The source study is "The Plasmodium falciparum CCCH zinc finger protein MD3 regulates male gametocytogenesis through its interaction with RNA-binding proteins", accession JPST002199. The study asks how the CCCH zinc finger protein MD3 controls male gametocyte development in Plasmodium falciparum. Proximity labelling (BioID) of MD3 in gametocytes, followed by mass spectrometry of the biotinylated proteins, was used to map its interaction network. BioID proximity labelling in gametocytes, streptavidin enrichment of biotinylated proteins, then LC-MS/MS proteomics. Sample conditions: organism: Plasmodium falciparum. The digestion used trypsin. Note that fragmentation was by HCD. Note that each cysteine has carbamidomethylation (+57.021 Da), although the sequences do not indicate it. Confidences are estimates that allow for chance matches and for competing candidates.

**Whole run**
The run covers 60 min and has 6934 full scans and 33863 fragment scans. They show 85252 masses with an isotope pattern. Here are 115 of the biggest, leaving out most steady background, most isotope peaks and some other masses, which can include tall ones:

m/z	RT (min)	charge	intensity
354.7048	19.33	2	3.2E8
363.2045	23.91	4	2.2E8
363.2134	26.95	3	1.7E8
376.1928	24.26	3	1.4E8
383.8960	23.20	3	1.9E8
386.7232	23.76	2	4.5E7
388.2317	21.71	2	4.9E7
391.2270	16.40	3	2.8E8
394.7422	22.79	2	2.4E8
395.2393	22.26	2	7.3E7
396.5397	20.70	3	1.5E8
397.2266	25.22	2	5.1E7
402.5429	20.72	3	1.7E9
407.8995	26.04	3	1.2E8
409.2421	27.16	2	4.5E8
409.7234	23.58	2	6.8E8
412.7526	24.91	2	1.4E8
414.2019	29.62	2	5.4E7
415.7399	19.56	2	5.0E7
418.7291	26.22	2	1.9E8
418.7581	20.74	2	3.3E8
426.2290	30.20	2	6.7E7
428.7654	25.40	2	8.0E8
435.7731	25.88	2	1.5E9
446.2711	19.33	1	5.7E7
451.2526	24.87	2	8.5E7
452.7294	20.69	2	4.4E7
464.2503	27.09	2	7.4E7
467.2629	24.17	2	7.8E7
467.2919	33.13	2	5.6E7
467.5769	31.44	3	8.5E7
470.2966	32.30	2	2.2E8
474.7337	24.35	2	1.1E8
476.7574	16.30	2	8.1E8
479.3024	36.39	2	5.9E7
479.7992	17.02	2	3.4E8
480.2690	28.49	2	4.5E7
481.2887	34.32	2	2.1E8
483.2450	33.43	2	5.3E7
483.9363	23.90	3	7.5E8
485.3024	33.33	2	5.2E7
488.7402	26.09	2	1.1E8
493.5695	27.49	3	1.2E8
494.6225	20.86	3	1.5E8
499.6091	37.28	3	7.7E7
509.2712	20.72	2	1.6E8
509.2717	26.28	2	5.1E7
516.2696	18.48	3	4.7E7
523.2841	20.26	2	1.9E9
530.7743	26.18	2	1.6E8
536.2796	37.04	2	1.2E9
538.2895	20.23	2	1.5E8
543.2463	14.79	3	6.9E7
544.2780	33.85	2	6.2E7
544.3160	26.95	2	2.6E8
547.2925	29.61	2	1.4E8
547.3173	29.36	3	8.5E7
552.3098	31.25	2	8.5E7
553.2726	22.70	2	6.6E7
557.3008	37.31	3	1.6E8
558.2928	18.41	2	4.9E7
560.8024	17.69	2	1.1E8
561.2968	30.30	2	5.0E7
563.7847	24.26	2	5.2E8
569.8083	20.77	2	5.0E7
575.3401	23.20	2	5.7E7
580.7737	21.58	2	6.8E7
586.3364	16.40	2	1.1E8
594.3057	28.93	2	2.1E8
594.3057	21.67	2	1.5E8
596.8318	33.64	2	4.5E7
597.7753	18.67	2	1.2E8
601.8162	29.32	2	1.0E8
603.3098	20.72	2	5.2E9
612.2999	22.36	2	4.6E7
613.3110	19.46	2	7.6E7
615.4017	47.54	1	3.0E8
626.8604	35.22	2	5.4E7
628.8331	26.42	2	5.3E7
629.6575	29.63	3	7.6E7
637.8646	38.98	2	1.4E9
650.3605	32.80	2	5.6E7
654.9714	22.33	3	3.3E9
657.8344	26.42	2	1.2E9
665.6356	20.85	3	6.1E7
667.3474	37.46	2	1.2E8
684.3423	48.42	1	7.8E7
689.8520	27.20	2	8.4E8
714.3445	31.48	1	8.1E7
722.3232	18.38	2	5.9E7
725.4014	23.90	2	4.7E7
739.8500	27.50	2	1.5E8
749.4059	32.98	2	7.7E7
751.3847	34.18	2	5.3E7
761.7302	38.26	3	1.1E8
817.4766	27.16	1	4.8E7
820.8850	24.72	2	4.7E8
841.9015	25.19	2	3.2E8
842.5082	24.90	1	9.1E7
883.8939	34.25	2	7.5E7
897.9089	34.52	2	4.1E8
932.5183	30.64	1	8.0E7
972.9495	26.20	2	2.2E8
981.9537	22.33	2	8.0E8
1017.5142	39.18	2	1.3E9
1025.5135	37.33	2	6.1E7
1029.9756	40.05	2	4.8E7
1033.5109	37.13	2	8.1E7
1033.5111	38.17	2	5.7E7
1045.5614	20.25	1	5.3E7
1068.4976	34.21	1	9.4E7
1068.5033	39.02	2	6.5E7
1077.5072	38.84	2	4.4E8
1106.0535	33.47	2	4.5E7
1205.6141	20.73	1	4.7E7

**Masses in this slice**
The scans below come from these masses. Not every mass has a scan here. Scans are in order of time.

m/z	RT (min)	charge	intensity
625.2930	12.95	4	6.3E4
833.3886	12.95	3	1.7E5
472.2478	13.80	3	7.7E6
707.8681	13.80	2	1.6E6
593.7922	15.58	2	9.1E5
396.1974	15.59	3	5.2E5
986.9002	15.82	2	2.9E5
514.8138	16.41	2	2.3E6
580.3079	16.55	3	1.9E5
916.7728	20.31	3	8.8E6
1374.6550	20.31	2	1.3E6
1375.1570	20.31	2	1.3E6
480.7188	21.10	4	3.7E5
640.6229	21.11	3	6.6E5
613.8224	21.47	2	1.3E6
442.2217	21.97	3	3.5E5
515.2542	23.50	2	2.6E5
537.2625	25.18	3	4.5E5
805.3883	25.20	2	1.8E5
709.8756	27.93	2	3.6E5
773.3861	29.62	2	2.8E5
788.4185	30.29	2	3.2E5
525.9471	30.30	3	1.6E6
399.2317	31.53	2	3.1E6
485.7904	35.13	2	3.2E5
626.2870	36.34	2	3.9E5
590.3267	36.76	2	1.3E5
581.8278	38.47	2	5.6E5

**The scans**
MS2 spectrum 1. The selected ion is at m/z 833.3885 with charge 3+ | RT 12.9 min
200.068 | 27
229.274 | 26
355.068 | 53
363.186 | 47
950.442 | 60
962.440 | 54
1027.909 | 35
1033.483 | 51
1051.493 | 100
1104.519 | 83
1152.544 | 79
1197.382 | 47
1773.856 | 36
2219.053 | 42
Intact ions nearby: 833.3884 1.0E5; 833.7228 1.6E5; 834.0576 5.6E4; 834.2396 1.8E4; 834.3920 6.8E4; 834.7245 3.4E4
Fragment assignments:
1051.493	y10
1104.519	b12
1152.544	y11
950.442	y9
962.440	b10
1033.483	b11
363.186	y3
Peptide candidates:
- KEEATASTSGAANQTTGTDADKTDK - 0.90

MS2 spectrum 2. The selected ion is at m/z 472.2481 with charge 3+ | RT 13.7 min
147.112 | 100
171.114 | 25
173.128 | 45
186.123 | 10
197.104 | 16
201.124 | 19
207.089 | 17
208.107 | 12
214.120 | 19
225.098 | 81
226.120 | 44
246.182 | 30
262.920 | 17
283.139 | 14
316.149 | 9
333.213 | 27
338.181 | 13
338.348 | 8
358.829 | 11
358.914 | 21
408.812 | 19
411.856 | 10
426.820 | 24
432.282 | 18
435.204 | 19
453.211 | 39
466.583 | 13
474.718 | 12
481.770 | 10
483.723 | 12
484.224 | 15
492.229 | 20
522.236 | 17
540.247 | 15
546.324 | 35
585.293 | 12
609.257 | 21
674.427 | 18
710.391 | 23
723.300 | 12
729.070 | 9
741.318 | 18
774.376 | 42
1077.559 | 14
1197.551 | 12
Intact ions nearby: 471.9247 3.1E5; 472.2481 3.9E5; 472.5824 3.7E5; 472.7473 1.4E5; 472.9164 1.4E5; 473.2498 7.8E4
Fragment assignments:
147.112	y1
225.098	b2
173.128	internal SL-CO
453.211	b4
546.324	y5
246.182	y2
333.213	y3
609.257	b6-H2O
492.229	b9++
214.120	internal NV
435.204	b8++
201.124	internal SL
674.427	y6
741.318	b7
432.282	y4
207.089	b2-H2O
522.236	b5-H2O
197.104	a2
540.247	b5
1077.559	y10
338.181	b3
723.300	b7-H2O
483.723	b9-NH3++
481.770	y9++
186.123	internal NV-CO
316.149	internal SLD
Peptide candidates:
- HSLDSSNKNVSVK - 0.99

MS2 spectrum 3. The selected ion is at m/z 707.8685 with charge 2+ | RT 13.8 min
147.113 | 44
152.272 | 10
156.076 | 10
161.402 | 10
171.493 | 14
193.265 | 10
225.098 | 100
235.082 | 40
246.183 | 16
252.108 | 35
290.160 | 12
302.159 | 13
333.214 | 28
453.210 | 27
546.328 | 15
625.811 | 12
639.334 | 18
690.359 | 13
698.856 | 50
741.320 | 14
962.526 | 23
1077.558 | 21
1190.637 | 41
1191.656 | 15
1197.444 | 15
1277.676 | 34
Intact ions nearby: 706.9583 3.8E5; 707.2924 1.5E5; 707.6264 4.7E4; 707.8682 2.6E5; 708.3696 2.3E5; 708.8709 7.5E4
The same neutral mass as scan 2, at another charge and at about the same time. The peaks in common include scan 2's b2, b4, b7, y1, y2, y3, y5 and y10.
Fragment assignments:
225.098	b2
698.856	parent-H2O++
147.113	y1
1190.637	y11
1277.676	y12
333.214	y3
453.210	b4
962.526	y9
1077.558	y10
639.334	y12++
246.183	y2
546.328	y5
741.320	b7
625.811	b12-H2O++
Peptide candidates:
- HSLDSSNKNVSVK - 0.99

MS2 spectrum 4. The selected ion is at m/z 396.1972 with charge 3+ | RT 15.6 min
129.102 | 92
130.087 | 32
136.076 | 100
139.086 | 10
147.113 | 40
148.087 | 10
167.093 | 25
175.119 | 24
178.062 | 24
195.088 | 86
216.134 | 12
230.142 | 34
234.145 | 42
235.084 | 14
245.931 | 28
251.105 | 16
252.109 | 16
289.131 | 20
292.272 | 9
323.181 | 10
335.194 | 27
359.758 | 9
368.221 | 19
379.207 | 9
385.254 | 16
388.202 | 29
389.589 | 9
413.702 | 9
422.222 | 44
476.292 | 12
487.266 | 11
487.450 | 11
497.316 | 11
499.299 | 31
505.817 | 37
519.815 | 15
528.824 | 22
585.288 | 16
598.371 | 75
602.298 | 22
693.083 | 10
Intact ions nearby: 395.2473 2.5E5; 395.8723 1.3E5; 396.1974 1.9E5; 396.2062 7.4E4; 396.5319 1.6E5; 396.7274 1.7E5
Fragment assignments:
136.076	immonium Y
129.102	y1-H2O
422.222	y4
234.145	y2
147.113	y1
130.087	y1-NH3
388.202	b3
335.194	y3
602.298	b5
289.131	b2
585.288	y5
216.134	y2-H2O
487.266	b4
Peptide candidates:
- CKVVDYSTSK - 0.99

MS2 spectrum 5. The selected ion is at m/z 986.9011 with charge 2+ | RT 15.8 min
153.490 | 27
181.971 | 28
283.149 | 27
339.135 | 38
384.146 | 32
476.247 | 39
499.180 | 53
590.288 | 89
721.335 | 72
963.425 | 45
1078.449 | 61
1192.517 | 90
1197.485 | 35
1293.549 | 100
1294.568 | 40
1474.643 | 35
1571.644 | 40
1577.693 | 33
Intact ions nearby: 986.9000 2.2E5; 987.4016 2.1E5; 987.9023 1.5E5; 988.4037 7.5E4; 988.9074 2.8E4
Fragment assignments:
1293.549	y11
1192.517	y10
590.288	y5
721.335	y6
1078.449	y9
499.180	b5-H2O
963.425	y8
1571.644	y13
476.247	y4
384.146	b4-H2O
Peptide candidates:
- ESANDYTNDNQMNNNTK - 0.99

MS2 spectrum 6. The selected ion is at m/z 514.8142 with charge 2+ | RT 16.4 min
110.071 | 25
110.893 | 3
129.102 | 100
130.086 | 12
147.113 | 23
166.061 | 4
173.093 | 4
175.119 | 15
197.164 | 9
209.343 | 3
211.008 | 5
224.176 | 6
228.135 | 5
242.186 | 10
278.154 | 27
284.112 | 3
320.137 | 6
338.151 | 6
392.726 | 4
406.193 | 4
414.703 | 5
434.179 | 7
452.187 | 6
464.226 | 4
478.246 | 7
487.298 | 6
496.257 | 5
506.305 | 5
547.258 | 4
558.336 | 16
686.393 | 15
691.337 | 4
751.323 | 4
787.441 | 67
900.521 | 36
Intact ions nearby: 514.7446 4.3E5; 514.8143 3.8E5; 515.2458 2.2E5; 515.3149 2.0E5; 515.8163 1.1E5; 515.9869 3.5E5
Fragment assignments:
787.441	y7
900.521	y8
558.336	y5
175.119	y1
686.393	y6
242.186	b2
487.298	y4
224.176	b2-H2O
506.305	parent-NH3++
Peptide candidates:
- KLTQAQLAR - 0.99

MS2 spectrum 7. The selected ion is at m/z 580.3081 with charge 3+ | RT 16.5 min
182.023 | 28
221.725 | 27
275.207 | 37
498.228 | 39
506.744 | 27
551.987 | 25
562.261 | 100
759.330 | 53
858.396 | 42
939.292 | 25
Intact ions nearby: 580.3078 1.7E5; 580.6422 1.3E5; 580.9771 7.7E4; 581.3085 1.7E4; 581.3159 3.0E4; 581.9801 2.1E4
Fragment assignments:
562.261	b10++
759.330	b7
858.396	b8
498.228	b9++
275.207	y2
Peptide candidates:
- KGDQQSDVHQIIDKK - 0.90

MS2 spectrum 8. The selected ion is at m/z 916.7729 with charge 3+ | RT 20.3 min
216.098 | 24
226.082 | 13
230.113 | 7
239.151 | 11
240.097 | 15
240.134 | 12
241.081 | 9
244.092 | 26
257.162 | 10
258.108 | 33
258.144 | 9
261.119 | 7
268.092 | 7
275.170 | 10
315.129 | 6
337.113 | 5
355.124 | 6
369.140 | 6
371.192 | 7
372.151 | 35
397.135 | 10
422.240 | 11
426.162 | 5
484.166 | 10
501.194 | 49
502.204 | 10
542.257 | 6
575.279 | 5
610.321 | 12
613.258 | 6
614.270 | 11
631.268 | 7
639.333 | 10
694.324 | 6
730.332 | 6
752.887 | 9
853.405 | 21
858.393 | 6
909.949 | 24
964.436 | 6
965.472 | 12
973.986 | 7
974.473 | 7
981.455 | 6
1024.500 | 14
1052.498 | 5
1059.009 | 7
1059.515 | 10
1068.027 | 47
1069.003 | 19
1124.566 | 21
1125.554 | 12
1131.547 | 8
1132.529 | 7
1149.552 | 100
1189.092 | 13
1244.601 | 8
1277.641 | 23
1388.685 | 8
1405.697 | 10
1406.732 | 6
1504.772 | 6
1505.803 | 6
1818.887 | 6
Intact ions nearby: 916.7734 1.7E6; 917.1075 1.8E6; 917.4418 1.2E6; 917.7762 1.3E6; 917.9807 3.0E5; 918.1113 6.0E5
Fragment assignments:
1149.552	y11
501.194	b4
1068.027	y20++
372.151	b3
258.108	internal EQ
244.092	b2
909.949	y17++
216.098	a2
1277.641	y12
853.405	y8
1124.566	y21++
240.097	internal EQ-H2O
1024.500	y19++
226.082	b2-H2O
1189.092	y22++
965.472	y18-NH3++
610.321	y5
614.270	b5
422.240	y3
639.333	y12++
1059.515	y20-NH3++
257.162	y2-H2O
1405.697	y13
484.166	b4-NH3
275.170	y2
258.144	y2-NH3
752.887	y14++
1244.601	y23-NH3++
1388.685	y13-NH3
1131.547	y11-H2O
371.192	internal QEI
1132.529	y11-NH3
230.113	internal TQ
973.986	y18++
1059.009	y20-H2O++
1504.772	y14
355.124	b3-NH3
981.455	y9
964.436	y9-NH3
1818.887	y17
315.129	internal GQE
575.279	y11++
1052.498	y10
Peptide candidates:
- NEQEISTQGQEVQKPAQGGESTFQK - 0.99

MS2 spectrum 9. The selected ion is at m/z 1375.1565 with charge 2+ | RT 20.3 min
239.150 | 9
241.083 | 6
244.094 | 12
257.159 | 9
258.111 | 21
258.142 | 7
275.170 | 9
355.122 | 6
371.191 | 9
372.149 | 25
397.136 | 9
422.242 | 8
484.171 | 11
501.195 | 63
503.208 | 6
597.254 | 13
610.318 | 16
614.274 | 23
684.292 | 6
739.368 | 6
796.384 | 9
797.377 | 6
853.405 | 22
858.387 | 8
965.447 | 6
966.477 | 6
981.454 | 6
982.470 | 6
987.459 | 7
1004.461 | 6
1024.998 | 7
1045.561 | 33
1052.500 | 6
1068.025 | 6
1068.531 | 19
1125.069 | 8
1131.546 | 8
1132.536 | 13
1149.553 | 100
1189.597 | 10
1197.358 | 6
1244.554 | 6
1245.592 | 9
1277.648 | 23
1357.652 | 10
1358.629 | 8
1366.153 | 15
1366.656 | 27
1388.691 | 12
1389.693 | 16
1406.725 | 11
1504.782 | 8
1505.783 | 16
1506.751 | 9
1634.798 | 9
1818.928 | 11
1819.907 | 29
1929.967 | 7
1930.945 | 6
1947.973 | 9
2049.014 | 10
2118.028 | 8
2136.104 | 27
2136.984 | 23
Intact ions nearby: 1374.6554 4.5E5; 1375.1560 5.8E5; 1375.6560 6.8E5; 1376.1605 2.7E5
Fragment assignments:
1149.553	y11
501.195	b4
1366.656	parent-NH3++ M+1
372.149	b3
614.274	b5
1277.648	y12
853.405	y8
258.111	internal EQ
1068.531	y20++ M+1
1505.783	y14 M+1
1389.693	y13-NH3 M+1
610.318	y5
1366.153	parent-NH3++
1132.536	y11-NH3
597.254	b5-NH3
1388.691	y13-NH3
244.094	b2
1818.928	y17
484.171	b4-NH3
371.191	internal QEI
257.159	y2-H2O
275.170	y2
796.384	y7
422.242	y3
1131.546	y11-H2O
1504.782	y14
2118.028	y20-NH3
258.142	y2-NH3
1929.967	y18-NH3
684.292	b6-NH3
1052.500	y10
355.122	b3-NH3
739.368	y6
981.454	y9
1068.025	y20++
1244.554	b11
Peptide candidates:
- NEQEISTQGQEVQKPAQGGESTFQK isolated at M+1 - 0.35
- NEQEISTQGQEVQ[Deamidated]KPAQGGESTFQK - 0.30
- NEQEISTQGQ[Deamidated]EVQKPAQGGESTFQK - 0.10

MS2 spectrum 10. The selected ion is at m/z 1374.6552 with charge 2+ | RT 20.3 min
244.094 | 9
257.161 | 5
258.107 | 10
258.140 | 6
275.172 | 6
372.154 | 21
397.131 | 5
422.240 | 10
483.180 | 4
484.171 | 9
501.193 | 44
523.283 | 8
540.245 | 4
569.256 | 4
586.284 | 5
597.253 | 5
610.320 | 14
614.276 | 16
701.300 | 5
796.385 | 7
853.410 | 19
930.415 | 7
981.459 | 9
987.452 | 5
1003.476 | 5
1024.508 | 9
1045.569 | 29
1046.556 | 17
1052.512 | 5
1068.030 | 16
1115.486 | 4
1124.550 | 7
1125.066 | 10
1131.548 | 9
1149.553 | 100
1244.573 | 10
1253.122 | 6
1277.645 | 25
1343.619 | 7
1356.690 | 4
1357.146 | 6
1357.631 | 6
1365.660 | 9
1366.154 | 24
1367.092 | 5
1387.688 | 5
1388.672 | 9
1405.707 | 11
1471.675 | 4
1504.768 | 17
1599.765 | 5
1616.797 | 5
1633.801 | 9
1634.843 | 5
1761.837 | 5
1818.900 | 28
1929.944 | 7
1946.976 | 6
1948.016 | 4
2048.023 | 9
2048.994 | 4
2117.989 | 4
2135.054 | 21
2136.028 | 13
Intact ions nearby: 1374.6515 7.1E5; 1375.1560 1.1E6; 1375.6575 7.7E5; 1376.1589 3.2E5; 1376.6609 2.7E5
Same neutral mass as scan 8, in a different charge state and at about the same time. Shared peaks include scan 8's y11, y12, y13, y14, y17, y19++, y20++ and y21++.
Fragment assignments:
1149.553	y11
501.193	b4
1818.900	y17
1277.645	y12
1366.154	parent-NH3++
2135.054	y20
372.154	b3
853.410	y8
1504.768	y14
614.276	b5
1068.030	y20++
610.320	y5
1405.707	y13
258.107	internal EQ
422.240	y3
2048.023	y19
1365.660	parent-H2O++
1131.548	y11-H2O
484.171	b4-NH3
1388.672	y13-NH3
1024.508	y19++
981.459	y9
1633.801	y15
244.094	b2
523.283	y4
1929.944	y18-NH3
1124.550	y21++
796.385	y7
930.415	b8
1343.619	b12
1946.976	y18
1253.122	y23++
258.140	y2-NH3
275.172	y2
586.284	a5
1616.797	y15-NH3
987.452	b9
701.300	b6
1387.688	y13-H2O
1052.512	y10
1599.765	b14
597.253	b5-NH3
257.161	y2-H2O
540.245	internal PAQGGE
1115.486	b10
483.180	b4-H2O
1471.675	b13
2117.989	y20-NH3
Peptide candidates:
- NEQEISTQGQEVQKPAQGGESTFQK - 0.99

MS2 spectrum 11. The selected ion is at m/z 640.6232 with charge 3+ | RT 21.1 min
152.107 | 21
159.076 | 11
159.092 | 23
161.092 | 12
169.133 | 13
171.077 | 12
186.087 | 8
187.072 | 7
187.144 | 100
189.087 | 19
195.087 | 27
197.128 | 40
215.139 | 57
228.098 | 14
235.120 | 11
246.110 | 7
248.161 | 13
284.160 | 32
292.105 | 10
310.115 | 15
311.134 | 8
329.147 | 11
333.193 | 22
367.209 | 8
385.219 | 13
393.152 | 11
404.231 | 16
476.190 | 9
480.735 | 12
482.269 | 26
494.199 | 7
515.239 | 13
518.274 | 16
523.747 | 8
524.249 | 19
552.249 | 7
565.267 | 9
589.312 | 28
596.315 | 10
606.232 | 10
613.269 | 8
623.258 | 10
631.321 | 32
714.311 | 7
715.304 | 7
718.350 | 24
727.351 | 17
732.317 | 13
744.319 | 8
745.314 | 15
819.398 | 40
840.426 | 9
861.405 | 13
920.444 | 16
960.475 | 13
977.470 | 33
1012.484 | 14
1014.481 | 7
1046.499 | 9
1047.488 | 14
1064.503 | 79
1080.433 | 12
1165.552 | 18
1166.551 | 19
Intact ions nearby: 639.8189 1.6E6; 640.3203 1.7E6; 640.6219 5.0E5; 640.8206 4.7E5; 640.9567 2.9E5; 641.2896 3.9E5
Fragment assignments:
482.269	y4
727.351	y6
745.314	b7
1012.484	y9
248.161	y2
385.219	y3
1080.433	b10
159.076	a2
596.315	y5
840.426	y7
367.209	y3-H2O
187.072	b2
Peptide candidates:
- ADNDKNSYGDLMNPHTK - 0.90

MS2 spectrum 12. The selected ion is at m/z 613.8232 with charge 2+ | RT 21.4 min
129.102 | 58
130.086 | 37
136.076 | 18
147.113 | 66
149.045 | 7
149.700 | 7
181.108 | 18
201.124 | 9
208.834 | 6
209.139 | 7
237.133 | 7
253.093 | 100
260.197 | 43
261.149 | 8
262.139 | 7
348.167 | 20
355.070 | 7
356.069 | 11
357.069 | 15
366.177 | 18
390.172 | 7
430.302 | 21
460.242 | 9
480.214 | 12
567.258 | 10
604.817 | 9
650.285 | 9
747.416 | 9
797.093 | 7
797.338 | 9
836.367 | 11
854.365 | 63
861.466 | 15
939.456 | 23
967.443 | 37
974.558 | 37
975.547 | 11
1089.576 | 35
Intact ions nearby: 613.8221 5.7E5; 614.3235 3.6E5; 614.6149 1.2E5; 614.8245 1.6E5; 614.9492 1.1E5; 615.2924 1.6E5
Fragment assignments:
253.093	b2
147.113	y1
854.365	b8
129.102	y1-H2O
260.197	y2
967.443	b9
974.558	y9
130.086	y1-NH3
1089.576	y10
939.456	a9
430.302	y4
348.167	b3-H2O
366.177	b3
861.466	y8
480.214	b4
567.258	b5
747.416	y7
797.338	b7
650.285	b6-H2O
604.817	parent-H2O++
390.172	b7-H2O++
Peptide candidates:
- HDINSTEGIIK - 0.99

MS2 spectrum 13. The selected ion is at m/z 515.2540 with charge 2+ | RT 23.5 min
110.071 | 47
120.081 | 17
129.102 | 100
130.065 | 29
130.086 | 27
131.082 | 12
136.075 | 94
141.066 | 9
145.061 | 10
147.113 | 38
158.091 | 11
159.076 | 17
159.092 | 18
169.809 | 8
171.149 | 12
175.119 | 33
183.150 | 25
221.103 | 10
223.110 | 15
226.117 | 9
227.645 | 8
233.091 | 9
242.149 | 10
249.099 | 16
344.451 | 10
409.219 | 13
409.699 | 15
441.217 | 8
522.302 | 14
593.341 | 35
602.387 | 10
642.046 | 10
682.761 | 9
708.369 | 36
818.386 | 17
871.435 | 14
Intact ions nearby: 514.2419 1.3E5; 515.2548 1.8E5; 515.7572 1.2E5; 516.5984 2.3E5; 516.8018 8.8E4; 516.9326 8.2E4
Fragment assignments:
136.075	immonium Y
708.369	y6
593.341	y5
175.119	y1
159.076	b2
871.435	y7
522.302	y4
409.219	y3
131.082	a2
158.091	y1-NH3
141.066	b2-H2O
Peptide candidates:
- ASYDAIAYR - 0.99

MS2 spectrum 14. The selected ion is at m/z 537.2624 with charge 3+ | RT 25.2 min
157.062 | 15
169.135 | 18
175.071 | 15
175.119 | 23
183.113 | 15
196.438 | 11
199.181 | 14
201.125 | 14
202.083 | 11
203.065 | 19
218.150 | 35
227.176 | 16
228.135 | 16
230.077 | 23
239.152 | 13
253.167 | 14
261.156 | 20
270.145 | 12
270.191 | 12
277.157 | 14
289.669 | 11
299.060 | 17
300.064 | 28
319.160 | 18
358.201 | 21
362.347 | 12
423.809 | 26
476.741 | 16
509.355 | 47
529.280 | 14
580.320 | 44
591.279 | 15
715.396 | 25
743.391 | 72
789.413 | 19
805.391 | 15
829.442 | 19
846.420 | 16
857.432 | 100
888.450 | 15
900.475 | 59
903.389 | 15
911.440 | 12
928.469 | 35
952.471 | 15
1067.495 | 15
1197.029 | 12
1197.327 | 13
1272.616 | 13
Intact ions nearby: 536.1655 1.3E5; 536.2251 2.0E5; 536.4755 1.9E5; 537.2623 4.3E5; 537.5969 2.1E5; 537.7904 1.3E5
Fragment assignments:
789.413	y7
203.065	b2
319.160	y3
476.741	y8++
1067.495	y9
805.391	parent++
591.279	y10++
952.471	y8
175.071	a2
Peptide candidates:
- SDIINDYDNIKGDK - 0.90

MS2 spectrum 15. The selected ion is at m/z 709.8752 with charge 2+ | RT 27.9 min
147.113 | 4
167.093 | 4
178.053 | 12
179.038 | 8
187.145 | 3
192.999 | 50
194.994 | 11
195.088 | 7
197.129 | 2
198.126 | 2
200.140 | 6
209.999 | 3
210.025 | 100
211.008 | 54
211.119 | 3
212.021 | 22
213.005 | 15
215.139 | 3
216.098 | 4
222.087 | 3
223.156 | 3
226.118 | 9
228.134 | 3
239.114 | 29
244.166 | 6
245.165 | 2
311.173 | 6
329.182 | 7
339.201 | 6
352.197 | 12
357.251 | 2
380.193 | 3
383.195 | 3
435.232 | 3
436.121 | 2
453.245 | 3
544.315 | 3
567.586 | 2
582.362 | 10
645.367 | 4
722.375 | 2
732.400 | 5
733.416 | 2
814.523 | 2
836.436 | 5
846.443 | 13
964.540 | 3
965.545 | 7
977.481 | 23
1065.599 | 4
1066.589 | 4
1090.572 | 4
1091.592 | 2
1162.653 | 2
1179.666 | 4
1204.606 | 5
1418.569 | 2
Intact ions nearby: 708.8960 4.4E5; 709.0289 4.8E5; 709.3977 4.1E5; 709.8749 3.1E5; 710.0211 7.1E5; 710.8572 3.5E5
Fragment assignments:
977.481	y9
846.443	y8
329.182	b3
311.173	b3-H2O
1204.606	y11
732.400	y7
645.367	y6
1090.572	y10
215.139	b2
187.145	a2
544.315	y5
197.129	b2-H2O
Peptide candidates:
- LTNIMNSTGAQIR - 0.90

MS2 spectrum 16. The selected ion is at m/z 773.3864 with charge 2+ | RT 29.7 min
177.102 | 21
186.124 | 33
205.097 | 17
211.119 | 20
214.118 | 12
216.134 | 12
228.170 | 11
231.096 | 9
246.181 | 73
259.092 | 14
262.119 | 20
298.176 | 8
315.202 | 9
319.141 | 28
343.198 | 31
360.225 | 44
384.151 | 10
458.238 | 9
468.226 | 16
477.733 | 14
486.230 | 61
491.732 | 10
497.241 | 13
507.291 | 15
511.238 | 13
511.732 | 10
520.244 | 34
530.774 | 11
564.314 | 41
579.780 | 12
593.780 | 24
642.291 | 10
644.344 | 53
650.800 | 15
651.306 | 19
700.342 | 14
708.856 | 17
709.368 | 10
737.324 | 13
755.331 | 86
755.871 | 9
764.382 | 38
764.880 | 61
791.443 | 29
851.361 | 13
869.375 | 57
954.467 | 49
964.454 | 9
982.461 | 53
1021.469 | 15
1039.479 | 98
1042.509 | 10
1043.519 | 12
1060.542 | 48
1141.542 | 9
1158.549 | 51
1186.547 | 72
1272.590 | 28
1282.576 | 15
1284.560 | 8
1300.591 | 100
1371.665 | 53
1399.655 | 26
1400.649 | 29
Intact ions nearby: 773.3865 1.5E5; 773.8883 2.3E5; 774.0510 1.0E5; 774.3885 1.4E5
Fragment assignments:
1300.591	b12
1039.479	b10
755.331	b7
246.181	y2
1186.547	b11
764.880	parent-NH3++
486.230	b4
869.375	b8
1371.665	a13
982.461	b9
644.344	y12++
1158.549	a11
954.467	a9
1060.542	y10
360.225	y3
564.314	y5
764.382	parent-H2O++
520.244	b10++
186.124	internal NV-CO
343.198	y3-NH3
791.443	y7
1400.649	b13 M+1
319.141	internal GFN
1272.590	a12
1399.655	b13
593.780	b11++
177.102	internal GF-CO
262.119	internal FN
651.306	b12++ M+1
205.097	internal GF
1021.469	b10-H2O
1282.576	b12-H2O
650.800	b12++
507.291	y4
259.092	b2
851.361	b8-H2O
511.238	b10-H2O++
737.324	b7-H2O
1043.519	y10-NH3
214.118	internal NV
530.774	y10++
228.170	y2-H2O
491.732	b9++
642.291	b12-NH3++
384.151	internal PGDN
511.732	b10-NH3++
231.096	a2
458.238	a4
964.454	b9-H2O
Peptide candidates:
- EEARPGDNIGFNVK - 0.99

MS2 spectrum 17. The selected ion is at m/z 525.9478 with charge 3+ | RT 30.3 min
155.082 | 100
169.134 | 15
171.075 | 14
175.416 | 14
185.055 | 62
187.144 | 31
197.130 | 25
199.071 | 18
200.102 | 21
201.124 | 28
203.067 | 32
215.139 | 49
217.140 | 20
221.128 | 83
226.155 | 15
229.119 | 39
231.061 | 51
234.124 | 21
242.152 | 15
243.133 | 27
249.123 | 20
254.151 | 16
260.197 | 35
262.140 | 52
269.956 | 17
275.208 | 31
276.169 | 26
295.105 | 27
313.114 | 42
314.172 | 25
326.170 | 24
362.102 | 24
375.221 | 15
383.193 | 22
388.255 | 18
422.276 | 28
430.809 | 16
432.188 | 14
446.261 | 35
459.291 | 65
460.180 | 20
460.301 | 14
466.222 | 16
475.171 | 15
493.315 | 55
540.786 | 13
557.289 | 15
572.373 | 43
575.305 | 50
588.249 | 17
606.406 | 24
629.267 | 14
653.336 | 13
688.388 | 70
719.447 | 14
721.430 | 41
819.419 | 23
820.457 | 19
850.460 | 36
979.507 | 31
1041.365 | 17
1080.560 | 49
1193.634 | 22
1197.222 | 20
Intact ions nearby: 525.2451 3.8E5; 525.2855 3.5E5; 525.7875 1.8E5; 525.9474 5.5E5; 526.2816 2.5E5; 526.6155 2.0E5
Fragment assignments:
155.082	b2
493.315	y4
1080.560	y9
721.430	y6
850.460	y7
275.208	y2
979.507	y8
422.276	y3
326.170	internal PVE
606.406	y5
1193.634	y10
383.193	b4
254.151	b3
475.171	internal TEED
226.155	a3
653.336	y11-NH3++
540.786	y9++
Peptide candidates:
- GPVELTEEDIAFKK - 0.99
Likely interfering peptide: DDMLEAIDK (2+), giving b2 231.061, y2 262.140, b3 362.102, y3 375.221, y4 446.261, y5 575.305, y6 688.388

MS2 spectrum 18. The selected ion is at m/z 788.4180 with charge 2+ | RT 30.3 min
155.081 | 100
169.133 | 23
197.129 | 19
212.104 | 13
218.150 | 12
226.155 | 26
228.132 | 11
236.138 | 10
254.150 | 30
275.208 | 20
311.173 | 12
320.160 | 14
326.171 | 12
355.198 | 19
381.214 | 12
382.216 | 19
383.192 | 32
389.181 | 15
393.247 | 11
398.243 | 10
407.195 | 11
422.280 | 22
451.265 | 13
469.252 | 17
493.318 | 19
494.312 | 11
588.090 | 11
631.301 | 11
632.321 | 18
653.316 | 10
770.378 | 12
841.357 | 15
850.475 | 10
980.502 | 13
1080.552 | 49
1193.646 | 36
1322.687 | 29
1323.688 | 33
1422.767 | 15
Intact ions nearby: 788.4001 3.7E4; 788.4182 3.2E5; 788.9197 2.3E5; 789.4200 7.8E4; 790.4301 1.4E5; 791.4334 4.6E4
The same neutral mass as scan 17, in a different charge state and at about the same time. The peaks in common include that scan's b3, b4, y2, y3, y4, y7, y9 and y10.
Fragment assignments:
155.081	b2
1080.552	y9
1193.646	y10
1323.688	y11 M+1
383.192	b4
254.150	b3
1322.687	y11
226.155	a3
169.133	internal PV-CO
422.280	y3
275.208	y2
493.318	y4
197.129	internal PV
355.198	a4
326.171	internal PVE
850.475	y7
236.138	b3-H2O
Peptide candidates:
- GPVELTEEDIAFKK - 0.99

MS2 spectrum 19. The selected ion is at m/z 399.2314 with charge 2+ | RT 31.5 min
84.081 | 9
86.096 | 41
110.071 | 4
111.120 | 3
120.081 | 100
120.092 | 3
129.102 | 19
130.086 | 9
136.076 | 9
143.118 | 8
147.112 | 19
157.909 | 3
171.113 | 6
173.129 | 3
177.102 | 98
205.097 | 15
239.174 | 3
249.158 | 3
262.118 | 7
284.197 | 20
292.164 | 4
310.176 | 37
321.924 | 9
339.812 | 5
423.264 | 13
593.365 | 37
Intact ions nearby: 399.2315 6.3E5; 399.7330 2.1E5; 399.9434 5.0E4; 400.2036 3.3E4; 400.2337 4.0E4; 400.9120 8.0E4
Fragment assignments:
120.081	immonium F
177.102	a2
86.096	immonium L/I
593.365	y5
310.176	y2
284.197	internal GLI
147.112	y1
129.102	y1-H2O
205.097	b2
423.264	y3
136.076	immonium Y
130.086	y1-NH3
84.081	immonium K-NH3
143.118	internal GL-CO
262.118	b3
171.113	internal GL
292.164	y2-H2O
Peptide candidates:
- GFGLIYK - 0.80

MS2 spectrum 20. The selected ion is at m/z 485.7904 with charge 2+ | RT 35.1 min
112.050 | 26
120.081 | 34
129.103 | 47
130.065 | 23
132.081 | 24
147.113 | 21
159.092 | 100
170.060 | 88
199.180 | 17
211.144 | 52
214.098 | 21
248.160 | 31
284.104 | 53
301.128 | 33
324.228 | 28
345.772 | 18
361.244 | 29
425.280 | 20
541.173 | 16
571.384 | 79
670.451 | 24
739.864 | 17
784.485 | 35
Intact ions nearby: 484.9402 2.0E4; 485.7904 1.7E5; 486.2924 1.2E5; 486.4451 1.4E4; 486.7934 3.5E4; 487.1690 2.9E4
Fragment assignments:
159.092	immonium W
571.384	y5
284.104	b2-NH3
211.144	internal PI
129.103	y1-H2O
784.485	y7
301.128	b2
248.160	y2
361.244	y3
324.228	internal PII
670.451	y6
147.113	y1
Peptide candidates:
- WNVPIITK - 0.99

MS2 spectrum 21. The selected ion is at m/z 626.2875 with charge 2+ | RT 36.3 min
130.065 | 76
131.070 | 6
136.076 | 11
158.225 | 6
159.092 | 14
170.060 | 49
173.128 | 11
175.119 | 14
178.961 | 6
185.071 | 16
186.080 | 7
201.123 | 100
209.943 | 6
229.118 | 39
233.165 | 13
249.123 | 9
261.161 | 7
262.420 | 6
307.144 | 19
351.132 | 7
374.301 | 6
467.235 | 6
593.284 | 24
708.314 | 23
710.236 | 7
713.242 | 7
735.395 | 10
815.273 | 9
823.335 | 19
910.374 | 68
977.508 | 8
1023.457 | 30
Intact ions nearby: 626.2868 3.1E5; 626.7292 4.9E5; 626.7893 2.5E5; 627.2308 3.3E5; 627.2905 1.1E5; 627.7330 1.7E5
Fragment assignments:
201.123	a2
910.374	y7
229.118	b2
1023.457	y8
593.284	y4
708.314	y5
823.335	y6
159.092	immonium W
175.119	y1
Peptide candidates:
- DLLSDDMWTR - 0.99

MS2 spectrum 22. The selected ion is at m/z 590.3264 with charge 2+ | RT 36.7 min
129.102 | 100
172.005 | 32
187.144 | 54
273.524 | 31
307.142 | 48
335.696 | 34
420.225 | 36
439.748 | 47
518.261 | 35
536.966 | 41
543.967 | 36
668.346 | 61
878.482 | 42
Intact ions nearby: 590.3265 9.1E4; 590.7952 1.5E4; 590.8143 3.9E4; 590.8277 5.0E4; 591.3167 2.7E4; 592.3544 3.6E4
Fragment assignments:
129.102	y1-H2O
668.346	y5
187.144	a2
307.142	y2
439.748	y7++
878.482	y7
420.225	y3
Peptide candidates:
- LTSPITFICK - 0.90

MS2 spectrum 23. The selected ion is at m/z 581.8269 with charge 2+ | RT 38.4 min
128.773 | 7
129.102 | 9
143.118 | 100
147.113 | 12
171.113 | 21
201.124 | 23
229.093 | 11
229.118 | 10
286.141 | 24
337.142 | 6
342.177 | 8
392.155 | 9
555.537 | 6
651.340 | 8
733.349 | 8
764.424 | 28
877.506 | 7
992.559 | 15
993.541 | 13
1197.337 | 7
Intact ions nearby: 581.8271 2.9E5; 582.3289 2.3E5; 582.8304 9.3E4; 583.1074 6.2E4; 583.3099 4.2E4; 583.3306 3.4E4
Fragment assignments:
143.118	a2
764.424	y6
286.141	b3
201.124	internal ID-CO
171.113	b2
992.559	y8
147.113	y1
229.093	internal NN
229.118	internal ID
129.102	y1-H2O
392.155	internal NNY
651.340	y5
342.177	internal LNN
877.506	y7
Peptide candidates:
- GIDILNNYLK - 0.99

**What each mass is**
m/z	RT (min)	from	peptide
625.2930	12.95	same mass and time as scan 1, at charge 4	KEEATASTSGAANQTTGTDADKTDK
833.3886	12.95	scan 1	KEEATASTSGAANQTTGTDADKTDK
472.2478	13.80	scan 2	HSLDSSNKNVSVK
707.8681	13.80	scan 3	HSLDSSNKNVSVK
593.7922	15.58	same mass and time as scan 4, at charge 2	CKVVDYSTSK
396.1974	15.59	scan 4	CKVVDYSTSK
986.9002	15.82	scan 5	ESANDYTNDNQMNNNTK
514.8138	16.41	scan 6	KLTQAQLAR
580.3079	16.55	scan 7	KGDQQSDVHQIIDKK
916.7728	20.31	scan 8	NEQEISTQGQEVQKPAQGGESTFQK
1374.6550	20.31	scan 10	NEQEISTQGQEVQKPAQGGESTFQK
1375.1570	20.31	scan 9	NEQEISTQGQEVQKPAQGGESTFQK isolated at M+1 (only a guess)
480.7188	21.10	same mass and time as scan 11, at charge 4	ADNDKNSYGDLMNPHTK
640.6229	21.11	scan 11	ADNDKNSYGDLMNPHTK
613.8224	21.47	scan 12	HDINSTEGIIK
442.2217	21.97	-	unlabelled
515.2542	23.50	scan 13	ASYDAIAYR
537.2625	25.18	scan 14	SDIINDYDNIKGDK
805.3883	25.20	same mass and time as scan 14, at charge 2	SDIINDYDNIKGDK
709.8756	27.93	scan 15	LTNIMNSTGAQIR
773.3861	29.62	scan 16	EEARPGDNIGFNVK
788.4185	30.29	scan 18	GPVELTEEDIAFKK
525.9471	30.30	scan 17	GPVELTEEDIAFKK
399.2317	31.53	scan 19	GFGLIYK (uncertain)
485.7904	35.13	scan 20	WNVPIITK
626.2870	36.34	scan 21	DLLSDDMWTR
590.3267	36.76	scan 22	LTSPITFICK
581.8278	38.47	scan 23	GIDILNNYLK